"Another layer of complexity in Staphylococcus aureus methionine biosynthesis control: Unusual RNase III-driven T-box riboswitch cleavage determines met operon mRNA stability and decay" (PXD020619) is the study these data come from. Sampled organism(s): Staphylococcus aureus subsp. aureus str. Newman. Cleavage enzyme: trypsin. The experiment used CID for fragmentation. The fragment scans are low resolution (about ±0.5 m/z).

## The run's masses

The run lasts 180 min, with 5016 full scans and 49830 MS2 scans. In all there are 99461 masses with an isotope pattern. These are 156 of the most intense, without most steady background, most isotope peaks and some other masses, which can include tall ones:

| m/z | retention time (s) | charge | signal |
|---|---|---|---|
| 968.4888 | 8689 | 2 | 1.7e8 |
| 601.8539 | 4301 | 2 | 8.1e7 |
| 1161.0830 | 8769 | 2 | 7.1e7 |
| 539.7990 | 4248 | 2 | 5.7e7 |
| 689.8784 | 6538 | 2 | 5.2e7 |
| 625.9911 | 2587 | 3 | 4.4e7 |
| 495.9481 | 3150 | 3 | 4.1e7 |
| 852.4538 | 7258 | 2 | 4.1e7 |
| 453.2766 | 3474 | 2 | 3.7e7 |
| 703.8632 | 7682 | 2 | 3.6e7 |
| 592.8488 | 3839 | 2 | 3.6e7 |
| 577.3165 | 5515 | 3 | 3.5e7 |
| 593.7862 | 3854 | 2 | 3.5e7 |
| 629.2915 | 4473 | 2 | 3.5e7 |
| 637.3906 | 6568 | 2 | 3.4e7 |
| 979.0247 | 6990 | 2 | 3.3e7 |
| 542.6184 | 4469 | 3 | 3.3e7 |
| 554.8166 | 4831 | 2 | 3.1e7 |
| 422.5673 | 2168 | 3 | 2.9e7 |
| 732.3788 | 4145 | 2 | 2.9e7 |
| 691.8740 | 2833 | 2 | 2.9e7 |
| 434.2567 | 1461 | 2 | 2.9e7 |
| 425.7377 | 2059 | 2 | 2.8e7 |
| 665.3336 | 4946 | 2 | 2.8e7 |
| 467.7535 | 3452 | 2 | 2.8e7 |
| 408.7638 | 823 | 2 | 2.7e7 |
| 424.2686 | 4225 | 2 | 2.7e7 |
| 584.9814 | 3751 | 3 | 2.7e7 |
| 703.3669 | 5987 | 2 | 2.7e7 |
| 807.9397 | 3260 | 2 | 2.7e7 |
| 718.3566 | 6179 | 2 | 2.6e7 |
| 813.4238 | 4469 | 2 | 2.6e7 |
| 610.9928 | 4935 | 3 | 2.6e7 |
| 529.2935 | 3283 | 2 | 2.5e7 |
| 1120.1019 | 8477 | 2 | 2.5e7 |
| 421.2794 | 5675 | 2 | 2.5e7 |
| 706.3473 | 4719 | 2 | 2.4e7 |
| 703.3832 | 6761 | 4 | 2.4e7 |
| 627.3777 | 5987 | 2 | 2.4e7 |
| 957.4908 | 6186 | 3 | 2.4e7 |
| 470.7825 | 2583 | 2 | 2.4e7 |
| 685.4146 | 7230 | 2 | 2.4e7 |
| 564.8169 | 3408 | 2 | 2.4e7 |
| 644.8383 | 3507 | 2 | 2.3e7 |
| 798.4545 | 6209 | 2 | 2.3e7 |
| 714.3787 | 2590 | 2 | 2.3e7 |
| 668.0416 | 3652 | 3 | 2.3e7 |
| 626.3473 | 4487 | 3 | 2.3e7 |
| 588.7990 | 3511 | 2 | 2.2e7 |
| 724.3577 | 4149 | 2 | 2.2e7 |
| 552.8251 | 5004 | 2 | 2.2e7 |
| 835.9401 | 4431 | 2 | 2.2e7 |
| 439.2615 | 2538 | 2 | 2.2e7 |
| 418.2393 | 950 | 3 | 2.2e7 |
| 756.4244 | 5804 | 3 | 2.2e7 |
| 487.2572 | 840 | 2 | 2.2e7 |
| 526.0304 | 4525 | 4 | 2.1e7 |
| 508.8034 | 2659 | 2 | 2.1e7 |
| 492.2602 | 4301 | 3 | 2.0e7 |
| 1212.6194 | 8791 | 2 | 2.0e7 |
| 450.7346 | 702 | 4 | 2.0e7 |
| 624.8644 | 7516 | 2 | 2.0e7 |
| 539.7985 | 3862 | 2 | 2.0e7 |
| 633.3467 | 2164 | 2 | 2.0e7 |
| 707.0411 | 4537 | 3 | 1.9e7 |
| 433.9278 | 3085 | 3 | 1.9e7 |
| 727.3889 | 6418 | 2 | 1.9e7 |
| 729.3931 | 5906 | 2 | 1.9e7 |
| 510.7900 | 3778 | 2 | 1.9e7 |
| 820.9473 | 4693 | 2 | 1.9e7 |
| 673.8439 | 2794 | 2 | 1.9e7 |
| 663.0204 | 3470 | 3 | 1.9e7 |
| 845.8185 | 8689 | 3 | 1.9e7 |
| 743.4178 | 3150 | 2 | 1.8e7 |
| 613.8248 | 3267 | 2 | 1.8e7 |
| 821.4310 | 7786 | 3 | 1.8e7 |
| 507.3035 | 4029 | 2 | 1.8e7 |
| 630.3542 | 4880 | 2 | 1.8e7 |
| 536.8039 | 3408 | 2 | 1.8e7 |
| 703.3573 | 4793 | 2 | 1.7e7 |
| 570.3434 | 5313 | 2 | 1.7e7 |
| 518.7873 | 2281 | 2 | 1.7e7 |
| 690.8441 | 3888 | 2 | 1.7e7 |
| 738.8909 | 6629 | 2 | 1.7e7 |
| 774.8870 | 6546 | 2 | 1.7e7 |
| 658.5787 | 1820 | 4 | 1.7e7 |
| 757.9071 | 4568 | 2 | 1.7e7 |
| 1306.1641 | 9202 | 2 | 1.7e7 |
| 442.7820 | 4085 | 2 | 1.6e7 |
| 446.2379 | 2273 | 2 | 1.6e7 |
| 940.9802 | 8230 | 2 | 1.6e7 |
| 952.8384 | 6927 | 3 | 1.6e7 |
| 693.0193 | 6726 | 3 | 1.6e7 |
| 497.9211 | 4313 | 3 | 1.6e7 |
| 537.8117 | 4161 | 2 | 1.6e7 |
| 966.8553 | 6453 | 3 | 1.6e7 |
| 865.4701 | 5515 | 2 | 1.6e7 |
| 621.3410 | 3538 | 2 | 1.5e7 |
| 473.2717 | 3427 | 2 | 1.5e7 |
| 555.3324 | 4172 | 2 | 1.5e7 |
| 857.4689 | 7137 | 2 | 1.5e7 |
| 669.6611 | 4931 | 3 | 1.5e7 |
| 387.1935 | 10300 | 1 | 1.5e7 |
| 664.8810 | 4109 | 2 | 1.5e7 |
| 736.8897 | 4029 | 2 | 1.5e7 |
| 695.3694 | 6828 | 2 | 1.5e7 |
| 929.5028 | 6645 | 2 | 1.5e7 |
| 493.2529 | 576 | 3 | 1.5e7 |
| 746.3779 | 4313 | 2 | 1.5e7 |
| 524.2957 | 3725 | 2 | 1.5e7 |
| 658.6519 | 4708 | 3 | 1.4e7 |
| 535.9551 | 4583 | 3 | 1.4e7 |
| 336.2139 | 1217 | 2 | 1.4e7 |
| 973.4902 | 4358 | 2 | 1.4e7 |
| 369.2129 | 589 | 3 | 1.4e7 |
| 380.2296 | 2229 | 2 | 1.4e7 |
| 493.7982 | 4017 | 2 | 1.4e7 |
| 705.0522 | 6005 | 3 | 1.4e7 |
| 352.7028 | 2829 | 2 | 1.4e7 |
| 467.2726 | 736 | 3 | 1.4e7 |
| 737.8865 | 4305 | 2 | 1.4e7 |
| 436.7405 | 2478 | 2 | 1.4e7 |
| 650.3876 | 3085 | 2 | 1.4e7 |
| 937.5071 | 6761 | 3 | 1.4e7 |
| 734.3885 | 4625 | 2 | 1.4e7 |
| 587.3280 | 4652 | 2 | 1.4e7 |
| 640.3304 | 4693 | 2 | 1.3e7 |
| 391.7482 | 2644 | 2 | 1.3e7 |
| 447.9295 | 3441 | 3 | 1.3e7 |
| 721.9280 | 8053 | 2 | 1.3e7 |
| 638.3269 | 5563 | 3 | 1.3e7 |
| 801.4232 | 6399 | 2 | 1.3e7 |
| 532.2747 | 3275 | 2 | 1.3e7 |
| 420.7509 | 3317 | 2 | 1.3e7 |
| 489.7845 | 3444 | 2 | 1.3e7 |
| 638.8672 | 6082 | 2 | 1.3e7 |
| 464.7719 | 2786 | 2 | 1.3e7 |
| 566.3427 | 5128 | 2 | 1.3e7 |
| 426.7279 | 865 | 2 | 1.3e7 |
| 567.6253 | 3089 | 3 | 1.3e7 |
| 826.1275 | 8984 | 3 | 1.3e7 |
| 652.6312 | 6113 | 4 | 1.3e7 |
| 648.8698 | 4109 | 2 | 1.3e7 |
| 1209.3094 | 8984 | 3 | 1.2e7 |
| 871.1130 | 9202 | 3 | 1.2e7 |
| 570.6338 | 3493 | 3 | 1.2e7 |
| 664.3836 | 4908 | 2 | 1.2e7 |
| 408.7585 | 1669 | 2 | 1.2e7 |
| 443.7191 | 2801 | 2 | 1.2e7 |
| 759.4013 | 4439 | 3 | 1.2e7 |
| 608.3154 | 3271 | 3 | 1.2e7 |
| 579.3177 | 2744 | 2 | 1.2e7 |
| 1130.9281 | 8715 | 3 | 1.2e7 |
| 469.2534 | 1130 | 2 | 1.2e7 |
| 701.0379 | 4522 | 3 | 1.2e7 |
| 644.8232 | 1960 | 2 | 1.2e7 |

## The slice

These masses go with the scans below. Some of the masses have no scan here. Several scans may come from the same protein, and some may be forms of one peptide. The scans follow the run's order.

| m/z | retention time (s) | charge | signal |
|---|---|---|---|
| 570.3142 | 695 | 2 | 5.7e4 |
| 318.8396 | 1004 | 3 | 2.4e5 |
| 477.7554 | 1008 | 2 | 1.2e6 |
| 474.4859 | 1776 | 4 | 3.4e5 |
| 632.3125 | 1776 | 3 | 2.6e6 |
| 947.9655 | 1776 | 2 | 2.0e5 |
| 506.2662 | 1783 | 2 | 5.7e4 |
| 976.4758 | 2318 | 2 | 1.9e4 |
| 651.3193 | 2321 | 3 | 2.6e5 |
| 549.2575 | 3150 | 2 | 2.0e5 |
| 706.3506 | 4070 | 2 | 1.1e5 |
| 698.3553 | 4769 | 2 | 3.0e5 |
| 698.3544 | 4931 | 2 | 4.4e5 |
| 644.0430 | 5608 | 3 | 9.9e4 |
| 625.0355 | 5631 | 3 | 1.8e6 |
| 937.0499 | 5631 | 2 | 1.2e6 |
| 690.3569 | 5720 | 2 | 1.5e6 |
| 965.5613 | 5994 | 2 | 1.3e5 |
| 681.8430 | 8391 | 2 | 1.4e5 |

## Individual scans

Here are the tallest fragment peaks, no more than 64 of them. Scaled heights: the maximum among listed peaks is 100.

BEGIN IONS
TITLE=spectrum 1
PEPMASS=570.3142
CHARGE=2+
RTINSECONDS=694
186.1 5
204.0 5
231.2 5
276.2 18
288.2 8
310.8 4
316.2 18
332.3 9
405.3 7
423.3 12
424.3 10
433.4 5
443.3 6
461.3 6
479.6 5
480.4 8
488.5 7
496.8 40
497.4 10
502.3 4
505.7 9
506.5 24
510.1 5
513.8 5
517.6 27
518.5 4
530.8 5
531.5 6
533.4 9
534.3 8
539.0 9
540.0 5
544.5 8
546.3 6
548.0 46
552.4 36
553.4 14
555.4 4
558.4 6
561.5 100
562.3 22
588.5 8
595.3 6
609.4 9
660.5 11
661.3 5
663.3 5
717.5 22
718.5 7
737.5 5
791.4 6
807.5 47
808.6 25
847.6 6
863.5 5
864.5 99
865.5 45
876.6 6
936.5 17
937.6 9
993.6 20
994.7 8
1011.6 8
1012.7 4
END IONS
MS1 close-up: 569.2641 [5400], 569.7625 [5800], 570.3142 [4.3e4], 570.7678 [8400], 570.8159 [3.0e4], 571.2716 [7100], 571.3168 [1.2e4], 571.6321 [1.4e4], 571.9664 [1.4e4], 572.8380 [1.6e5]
Peaks accounted for: nothing assigned
Proposed peptide: not identified

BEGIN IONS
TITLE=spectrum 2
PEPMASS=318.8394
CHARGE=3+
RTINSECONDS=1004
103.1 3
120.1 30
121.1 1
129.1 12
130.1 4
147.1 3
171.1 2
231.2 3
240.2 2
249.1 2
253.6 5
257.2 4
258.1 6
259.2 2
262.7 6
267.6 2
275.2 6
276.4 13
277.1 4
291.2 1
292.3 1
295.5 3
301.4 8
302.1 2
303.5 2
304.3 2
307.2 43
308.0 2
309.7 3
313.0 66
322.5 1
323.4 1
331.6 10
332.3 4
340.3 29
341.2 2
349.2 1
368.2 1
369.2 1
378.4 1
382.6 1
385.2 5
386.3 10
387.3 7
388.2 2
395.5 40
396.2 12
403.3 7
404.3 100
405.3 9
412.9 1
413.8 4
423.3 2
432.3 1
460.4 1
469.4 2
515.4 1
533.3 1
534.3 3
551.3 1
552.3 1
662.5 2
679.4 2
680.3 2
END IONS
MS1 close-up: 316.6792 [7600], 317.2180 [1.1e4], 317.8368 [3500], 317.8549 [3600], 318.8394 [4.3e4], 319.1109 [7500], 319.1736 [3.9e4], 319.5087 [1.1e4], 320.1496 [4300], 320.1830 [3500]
Peaks accounted for: 120.1 F immonium, 129.1 y1-H2O, 147.1 y1, 257.2 y2-H2O, 275.2 y2, 276.4 b2, 313.0 p-H2O+++, 340.3 y5++, 386.3 y3-NH3, 403.3 y3, 404.3 y6++, 534.3 b4-H2O, 679.4 y5, 680.3 b5
Proposed peptide: FKFEQQK, probability 95%

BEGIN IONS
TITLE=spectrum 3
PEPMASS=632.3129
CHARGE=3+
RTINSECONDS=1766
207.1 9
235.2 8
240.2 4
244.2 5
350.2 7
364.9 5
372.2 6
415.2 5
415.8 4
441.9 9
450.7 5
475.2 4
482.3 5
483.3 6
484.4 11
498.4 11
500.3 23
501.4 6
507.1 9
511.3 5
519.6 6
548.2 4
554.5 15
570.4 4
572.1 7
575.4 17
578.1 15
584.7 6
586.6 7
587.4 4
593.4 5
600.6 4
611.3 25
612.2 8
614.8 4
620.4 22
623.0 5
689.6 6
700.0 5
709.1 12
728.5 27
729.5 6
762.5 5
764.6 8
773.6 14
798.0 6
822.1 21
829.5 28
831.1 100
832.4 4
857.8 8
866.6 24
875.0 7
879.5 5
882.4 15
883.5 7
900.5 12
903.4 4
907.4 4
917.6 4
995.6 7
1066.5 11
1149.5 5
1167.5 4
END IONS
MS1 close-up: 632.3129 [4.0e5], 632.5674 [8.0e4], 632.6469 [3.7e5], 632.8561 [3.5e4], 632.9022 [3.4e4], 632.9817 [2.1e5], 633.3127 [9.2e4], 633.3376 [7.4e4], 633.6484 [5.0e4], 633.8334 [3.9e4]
Peaks accounted for: 207.1 a2, 235.2 b2, 244.2 y2, 350.2 b3, 372.2 y3, 441.9 b7++ or y8-H2O++, 450.7 y8++, 483.3 y4-NH3, 498.4 b8++ or y9-H2O++, 500.3 y4, 501.4 y4 13C, 554.5 y14+++, 575.4 b10-H2O++, 611.3 a5, 709.1 y12++, 728.5 y6, 729.5 y6 13C, 762.5 b13++, 764.6 y13-H2O++, 773.6 y13++, 822.1 y14-H2O++, 829.5 y7, 831.1 y14++, 866.6 y15++, 875.0 b15++, 882.4 b7, 883.5 b7 13C, 900.5 y8, 1066.5 b9, 1167.5 b10
Proposed peptide: YADEC[+57.0215]KDIATVEQKPK, probability 99%

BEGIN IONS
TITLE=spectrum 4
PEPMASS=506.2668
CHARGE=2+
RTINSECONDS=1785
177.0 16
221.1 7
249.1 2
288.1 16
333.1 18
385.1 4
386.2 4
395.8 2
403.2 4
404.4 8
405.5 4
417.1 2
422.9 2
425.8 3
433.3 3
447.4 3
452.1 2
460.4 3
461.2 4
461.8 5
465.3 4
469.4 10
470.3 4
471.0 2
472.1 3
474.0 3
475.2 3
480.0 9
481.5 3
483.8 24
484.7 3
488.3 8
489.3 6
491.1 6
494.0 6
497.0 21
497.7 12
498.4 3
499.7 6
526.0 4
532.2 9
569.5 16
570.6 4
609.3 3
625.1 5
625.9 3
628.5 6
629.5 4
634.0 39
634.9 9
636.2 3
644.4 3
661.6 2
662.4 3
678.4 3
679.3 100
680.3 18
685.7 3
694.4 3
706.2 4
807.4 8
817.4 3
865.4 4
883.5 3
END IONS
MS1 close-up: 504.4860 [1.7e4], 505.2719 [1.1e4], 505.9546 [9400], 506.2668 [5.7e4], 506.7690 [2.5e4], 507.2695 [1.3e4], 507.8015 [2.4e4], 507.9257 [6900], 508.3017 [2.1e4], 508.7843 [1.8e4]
Against scan 2, the neutral mass is about 57.02 Da heavier. Shared peaks include scan 2's y3 and y5. Shifted by that mass: scan 2's b2 to 333.1.
Peaks accounted for: 177.0 a1, 333.1 b2, 403.2 y3, 532.2 y4, 609.3 b4, 679.3 y5, 680.3 y5 13C, 807.4 y6, 865.4 b6
Proposed peptide: [+57.0215]-FKFEQQK, probability 75%

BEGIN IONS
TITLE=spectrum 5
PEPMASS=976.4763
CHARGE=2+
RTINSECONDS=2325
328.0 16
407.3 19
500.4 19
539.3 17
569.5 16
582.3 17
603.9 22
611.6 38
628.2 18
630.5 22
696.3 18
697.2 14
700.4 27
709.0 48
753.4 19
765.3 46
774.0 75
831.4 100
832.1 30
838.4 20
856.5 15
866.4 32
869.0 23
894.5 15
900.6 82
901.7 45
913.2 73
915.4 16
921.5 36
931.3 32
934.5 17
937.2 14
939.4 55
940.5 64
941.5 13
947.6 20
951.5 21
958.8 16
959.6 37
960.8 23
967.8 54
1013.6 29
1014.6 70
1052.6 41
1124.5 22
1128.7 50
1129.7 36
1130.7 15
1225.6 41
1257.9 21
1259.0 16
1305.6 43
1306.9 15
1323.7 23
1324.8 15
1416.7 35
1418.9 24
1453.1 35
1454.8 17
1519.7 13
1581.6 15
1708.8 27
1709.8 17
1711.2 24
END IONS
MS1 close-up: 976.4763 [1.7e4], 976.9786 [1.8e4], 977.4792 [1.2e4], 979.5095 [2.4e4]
Compared with scan 3, the neutral mass is about 57.02 Da heavier. Recurring here: scan 3's y4, y8, y12++, y14++ and y15++. Moved by the same mass: scan 3's b3 to 407.3, b7 to 939.4.
Peaks accounted for: 407.3 b3, 500.4 y4, 696.3 b5, 709.0 y12++, 831.4 y14++, 866.4 y15++, 900.6 y8, 901.7 y8 13C, 921.5 b7-H2O, 939.4 b7, 967.8 p-H2O++, 1013.6 y9, 1052.6 b8, 1128.7 y10, 1129.7 y10 13C, 1305.6 b11-H2O, 1323.7 b11, 1324.8 b11 13C, 1416.7 y12, 1708.8 b14, 1709.8 b14 13C
Proposed peptide: [+57.0215]-YADEC[+57.0215]KDIATVEQKPK, probability 85%

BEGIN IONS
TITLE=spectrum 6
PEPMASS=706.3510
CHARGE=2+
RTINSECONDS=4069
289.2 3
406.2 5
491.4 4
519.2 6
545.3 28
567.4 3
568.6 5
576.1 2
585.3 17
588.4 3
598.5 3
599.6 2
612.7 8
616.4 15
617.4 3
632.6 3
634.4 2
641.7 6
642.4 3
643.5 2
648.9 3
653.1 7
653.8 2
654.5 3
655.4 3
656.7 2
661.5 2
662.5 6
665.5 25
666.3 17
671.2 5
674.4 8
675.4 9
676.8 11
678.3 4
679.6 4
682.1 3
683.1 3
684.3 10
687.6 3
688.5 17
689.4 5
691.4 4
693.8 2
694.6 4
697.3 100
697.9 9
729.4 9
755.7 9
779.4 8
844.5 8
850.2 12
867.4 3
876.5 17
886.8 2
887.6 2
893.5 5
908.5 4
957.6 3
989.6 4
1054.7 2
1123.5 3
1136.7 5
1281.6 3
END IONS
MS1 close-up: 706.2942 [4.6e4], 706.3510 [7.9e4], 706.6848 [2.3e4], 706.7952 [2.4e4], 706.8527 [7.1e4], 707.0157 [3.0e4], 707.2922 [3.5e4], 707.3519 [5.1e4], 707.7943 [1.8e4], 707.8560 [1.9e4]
Peaks accounted for: 406.2 b3-NH3, 519.2 b4-NH3, 545.3 y5, 616.4 y6, 617.4 y6 13C, 665.5 b5-H2O, 697.3 p-H2O++, 729.4 y7, 779.4 b6-NH3, 850.2 b7-NH3, 867.4 b7, 876.5 y8, 989.6 y9
Proposed peptide: QM[+15.9949]FIM[+15.9949]LAPTAEK, probability 99%

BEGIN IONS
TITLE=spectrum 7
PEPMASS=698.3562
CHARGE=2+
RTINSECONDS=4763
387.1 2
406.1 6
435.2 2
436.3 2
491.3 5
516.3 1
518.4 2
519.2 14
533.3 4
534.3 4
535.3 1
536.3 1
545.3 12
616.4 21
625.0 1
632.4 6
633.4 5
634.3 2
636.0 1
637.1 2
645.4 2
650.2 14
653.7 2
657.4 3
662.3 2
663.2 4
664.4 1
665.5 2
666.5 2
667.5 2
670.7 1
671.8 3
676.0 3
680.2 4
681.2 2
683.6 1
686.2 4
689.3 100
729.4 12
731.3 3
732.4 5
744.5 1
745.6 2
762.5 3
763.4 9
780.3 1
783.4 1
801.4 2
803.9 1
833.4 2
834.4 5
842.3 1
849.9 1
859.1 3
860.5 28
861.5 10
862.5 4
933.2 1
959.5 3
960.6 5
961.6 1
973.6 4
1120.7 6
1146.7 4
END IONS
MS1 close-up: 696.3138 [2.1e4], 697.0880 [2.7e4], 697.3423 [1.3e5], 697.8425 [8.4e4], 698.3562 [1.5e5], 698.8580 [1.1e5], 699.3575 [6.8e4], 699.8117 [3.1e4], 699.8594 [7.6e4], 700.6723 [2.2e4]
Against scan 6, this peptide measures about 15.99 Da lighter. Recurring here: scan 6's y5, y6 and y7. Shifted by that mass: scan 6's y8 to 860.5, y9 to 973.6.
Peaks accounted for: 406.1 b3-NH3, 519.2 b4-NH3, 545.3 y5, 616.4 y6, 650.2 b5-NH3, 689.3 p-H2O++, 729.4 y7, 762.5 b6-H2O, 763.4 b6-NH3, 834.4 b7-NH3, 860.5 y8, 861.5 y8 13C, 973.6 y9
Proposed peptide: QM[+15.9949]FIMLAPTAEK, probability 99%

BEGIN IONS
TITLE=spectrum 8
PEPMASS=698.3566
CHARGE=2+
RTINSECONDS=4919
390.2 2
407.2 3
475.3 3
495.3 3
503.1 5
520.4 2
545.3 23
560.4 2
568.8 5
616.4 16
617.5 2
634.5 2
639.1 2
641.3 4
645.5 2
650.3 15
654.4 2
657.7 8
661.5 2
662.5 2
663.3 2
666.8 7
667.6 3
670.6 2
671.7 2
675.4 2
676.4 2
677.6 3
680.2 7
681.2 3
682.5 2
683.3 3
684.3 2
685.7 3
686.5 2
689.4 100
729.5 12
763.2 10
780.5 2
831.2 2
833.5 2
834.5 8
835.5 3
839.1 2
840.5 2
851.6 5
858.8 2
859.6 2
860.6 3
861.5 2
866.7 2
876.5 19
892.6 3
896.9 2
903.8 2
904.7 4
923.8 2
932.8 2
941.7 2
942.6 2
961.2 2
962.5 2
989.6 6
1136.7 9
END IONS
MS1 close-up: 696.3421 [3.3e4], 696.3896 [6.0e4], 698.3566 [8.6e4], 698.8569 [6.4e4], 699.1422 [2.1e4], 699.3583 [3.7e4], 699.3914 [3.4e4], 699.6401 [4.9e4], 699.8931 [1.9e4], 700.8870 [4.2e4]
Same precursor as scan 7, but 3 min later. A modification may sit on another residue here, which would move the fragments between the two sites. Shared peaks include scan 7's y5, y6 and y7.
Peaks accounted for: 390.2 b3-NH3, 407.2 b3, 495.3 y9++, 545.3 y5, 568.8 y10++, 616.4 y6, 617.5 y6 13C, 634.5 y11++, 650.3 b5-NH3, 689.4 p-H2O++, 729.5 y7, 780.5 b6, 834.5 b7-NH3, 835.5 b7-NH3 13C, 851.6 b7, 876.5 y8, 989.6 y9, 1136.7 y10
Proposed peptide: QMFIM[+15.9949]LAPTAEK, probability 99%

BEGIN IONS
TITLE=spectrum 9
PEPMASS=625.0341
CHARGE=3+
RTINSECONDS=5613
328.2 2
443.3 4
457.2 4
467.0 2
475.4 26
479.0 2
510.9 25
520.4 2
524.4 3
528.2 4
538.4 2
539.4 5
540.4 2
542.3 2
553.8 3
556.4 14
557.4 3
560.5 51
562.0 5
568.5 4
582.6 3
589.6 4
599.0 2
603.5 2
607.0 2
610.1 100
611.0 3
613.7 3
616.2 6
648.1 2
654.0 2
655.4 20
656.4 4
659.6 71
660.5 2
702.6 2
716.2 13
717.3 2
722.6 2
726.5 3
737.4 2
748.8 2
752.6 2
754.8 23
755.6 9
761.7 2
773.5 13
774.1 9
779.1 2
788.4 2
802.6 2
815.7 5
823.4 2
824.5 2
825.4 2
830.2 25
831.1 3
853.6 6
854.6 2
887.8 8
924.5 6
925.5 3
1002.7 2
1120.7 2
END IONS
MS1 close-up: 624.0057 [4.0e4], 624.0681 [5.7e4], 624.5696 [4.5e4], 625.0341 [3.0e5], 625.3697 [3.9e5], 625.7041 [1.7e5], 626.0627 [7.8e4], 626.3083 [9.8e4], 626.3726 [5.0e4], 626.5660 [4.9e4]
Peaks accounted for: 443.3 b4, 475.4 y9++, 510.9 y10++, 539.4 y5, 556.4 b5, 557.4 b5 13C, 560.5 y11++, 568.5 b11++, 610.1 y12++, 655.4 b6, 656.4 b6 13C, 659.6 y13++, 716.2 y14++, 754.8 b7, 773.5 y15++, 830.2 y16++, 853.6 b8, 854.6 b8 13C, 887.8 y17++, 924.5 b9, 925.5 b9 13C
Proposed peptide: VDLDLVVVAPNAKPPVAR, probability 99%

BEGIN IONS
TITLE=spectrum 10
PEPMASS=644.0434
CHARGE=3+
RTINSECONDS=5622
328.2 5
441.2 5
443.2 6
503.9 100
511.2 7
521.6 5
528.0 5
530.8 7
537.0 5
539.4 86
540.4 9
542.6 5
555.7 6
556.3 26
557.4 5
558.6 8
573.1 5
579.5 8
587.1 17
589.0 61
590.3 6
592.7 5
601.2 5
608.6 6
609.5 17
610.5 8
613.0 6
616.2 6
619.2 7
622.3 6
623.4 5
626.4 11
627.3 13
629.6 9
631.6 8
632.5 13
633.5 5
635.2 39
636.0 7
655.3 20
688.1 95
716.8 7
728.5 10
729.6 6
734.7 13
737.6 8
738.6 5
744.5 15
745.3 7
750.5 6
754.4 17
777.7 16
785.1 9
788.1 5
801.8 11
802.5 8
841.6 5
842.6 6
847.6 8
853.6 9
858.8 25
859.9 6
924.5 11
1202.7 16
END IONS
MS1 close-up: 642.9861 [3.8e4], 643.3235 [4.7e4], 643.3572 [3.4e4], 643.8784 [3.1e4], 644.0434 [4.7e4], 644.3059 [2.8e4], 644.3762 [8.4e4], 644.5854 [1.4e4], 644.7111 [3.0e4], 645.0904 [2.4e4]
Compared with scan 9, the neutral mass is about 57.03 Da heavier. Recurring here: scan 9's b4, b5, b6, b7, b8 and b9. Shifted by that mass, divided by the ion's charge: that scan's y9++ to 503.9, y11++ to 589.0, y13++ to 688.1, y14++ to 744.5, y15++ to 801.8.
Peaks accounted for: 443.2 b4, 503.9 y9++, 539.4 y5 or y10++, 556.3 b5, 557.4 b5 13C, 589.0 y11++, 627.3 a6, 655.3 b6, 688.1 y13++, 744.5 y14++, 754.4 b7, 801.8 y15++, 853.6 b8, 858.8 y16++, 924.5 b9
Proposed peptide: VDLDLVVVAPNAK[+57.0215]PPVAR, probability 60%

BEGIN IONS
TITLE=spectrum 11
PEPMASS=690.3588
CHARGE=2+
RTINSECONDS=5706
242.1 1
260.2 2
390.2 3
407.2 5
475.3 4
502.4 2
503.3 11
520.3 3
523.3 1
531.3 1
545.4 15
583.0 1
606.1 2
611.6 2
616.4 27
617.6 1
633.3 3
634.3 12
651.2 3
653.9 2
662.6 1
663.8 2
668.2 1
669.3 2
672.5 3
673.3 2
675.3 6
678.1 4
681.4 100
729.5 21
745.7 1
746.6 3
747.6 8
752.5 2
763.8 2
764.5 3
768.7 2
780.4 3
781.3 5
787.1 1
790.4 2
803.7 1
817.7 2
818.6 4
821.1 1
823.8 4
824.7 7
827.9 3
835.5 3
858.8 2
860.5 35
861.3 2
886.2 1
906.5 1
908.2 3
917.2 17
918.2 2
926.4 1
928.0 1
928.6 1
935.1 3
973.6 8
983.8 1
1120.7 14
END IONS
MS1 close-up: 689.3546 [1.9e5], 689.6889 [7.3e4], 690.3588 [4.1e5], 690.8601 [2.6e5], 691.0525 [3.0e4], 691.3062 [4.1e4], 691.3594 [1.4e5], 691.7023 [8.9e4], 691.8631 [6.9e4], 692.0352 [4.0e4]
Compared with scan 7, this peptide measures about 15.99 Da lighter. Shared peaks include that scan's y5, y6, y7, y8 and y9.
Peaks accounted for: 390.2 b3-NH3, 407.2 b3, 502.4 b4-H2O, 503.3 b4-NH3, 520.3 b4, 545.4 y5, 616.4 y6, 633.3 b5-H2O, 634.3 b5-NH3, 651.2 b5, 681.4 p-H2O++, 729.5 y7, 764.5 b6, 835.5 b7, 860.5 y8, 861.3 y8 13C, 973.6 y9, 1120.7 y10
Proposed peptide: QMFIMLAPTAEK, probability 99%

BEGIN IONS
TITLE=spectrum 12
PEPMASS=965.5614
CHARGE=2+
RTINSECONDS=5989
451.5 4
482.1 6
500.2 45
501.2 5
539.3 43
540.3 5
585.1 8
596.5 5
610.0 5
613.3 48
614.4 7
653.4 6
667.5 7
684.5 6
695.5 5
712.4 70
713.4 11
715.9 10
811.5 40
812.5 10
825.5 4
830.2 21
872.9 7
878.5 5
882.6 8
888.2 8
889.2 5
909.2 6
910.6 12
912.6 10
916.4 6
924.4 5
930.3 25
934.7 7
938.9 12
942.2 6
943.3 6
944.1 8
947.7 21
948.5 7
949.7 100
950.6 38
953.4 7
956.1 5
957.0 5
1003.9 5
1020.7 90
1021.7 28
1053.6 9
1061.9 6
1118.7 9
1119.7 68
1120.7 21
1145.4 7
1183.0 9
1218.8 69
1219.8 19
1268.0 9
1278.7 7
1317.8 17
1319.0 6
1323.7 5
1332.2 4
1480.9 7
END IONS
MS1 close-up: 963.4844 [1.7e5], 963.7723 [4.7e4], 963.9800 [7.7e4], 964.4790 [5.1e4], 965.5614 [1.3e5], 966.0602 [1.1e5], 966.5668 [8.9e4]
Against scan 9, the neutral mass is about 57.03 Da heavier. Shared peaks include that scan's y5, y12++, y14++ and y16++. Moved by the same mass: scan 9's b4 to 500.2, b5 to 613.3, b6 to 712.4, b7 to 811.5, b8 to 910.6.
Peaks accounted for: 500.2 b4, 501.2 b4 13C, 539.3 y5, 540.3 y5 13C, 610.0 y12++, 613.3 b5, 614.4 b5 13C, 667.5 y6, 684.5 a6, 712.4 b6, 713.4 b6 13C, 715.9 y14++, 811.5 b7, 812.5 b7 13C, 830.2 y16++, 882.6 a8, 910.6 b8, 949.7 y9, 950.6 y9 13C, 1020.7 y10, 1021.7 y10 13C, 1119.7 y11, 1120.7 y11 13C, 1218.8 y12, 1219.8 y12 13C, 1317.8 y13, 1319.0 y13 13C
Proposed peptide: [+57.0215]-VDLDLVVVAPNAKPPVAR, probability 70%

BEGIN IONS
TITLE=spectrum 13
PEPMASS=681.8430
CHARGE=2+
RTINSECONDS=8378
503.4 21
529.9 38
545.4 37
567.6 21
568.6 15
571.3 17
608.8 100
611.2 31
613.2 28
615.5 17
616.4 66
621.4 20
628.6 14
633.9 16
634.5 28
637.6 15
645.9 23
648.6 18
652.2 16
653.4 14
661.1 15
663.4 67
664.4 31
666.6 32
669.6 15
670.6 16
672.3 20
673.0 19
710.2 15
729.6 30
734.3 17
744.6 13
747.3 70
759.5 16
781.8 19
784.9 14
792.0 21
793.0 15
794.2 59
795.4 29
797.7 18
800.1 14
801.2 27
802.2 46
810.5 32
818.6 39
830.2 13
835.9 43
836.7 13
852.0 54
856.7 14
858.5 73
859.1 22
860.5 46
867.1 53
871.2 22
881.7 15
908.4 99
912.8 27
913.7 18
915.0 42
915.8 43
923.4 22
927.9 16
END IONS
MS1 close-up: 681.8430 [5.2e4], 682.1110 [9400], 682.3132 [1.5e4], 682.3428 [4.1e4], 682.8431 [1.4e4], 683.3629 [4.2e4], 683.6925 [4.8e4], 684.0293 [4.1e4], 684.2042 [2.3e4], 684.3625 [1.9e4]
Relative to scan 11, this peptide measures about 17.03 Da lighter. The peaks in common include that scan's y5, y6, y7 and y8. Moved by the same mass: scan 11's b4 to 503.4, b5 to 634.5, b7 to 818.6.
Peaks accounted for: 503.4 b4, 545.4 y5, 616.4 y6, 634.5 b5, 729.6 y7, 818.6 b7, 860.5 y8
Proposed peptide: [-17.0265]-QMFIMLAPTAEK, probability 90%

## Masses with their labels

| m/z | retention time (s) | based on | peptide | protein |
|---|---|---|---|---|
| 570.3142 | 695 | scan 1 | unlabelled | - |
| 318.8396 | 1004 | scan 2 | FKFEQQK | infC |
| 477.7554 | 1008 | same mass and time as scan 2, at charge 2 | FKFEQQK | infC |
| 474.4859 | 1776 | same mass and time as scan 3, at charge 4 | YADEC[+57.0215]KDIATVEQKPK | infC |
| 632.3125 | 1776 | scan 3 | YADEC[+57.0215]KDIATVEQKPK | infC |
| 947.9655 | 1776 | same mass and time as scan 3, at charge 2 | YADEC[+57.0215]KDIATVEQKPK | infC |
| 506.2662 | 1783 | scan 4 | [+57.0215]-FKFEQQK (uncertain) | infC, if the peptide is right |
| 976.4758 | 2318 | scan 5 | [+57.0215]-YADEC[+57.0215]KDIATVEQKPK | infC |
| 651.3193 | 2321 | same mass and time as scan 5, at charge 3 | [+57.0215]-YADEC[+57.0215]KDIATVEQKPK | infC |
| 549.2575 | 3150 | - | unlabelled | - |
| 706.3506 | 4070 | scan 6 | QM[+15.9949]FIM[+15.9949]LAPTAEK | infC |
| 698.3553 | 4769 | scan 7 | QM[+15.9949]FIMLAPTAEK | infC |
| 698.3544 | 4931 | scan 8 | QMFIM[+15.9949]LAPTAEK | infC |
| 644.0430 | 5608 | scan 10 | VDLDLVVVAPNAK[+57.0215]PPVAR (uncertain) | infC, if the peptide is right |
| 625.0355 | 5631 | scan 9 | VDLDLVVVAPNAKPPVAR | infC |
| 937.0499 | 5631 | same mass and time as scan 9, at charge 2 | VDLDLVVVAPNAKPPVAR | infC |
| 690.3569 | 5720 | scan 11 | QMFIMLAPTAEK | infC |
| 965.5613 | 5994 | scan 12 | [+57.0215]-VDLDLVVVAPNAKPPVAR (uncertain) | infC, if the peptide is right |
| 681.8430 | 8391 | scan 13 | [-17.0265]-QMFIMLAPTAEK | infC |

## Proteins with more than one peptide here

- Scans 2, 3, 5, 6, 7, 8, 9, 11 and 13: 4 peptides of Translation initiation factor IF-3 (infC, A6QHL4). These scans cover residues 45-62, 69-75, 144-159 and 164-175 of its 175 residues. Scans 4, 10 and 12 may belong here too.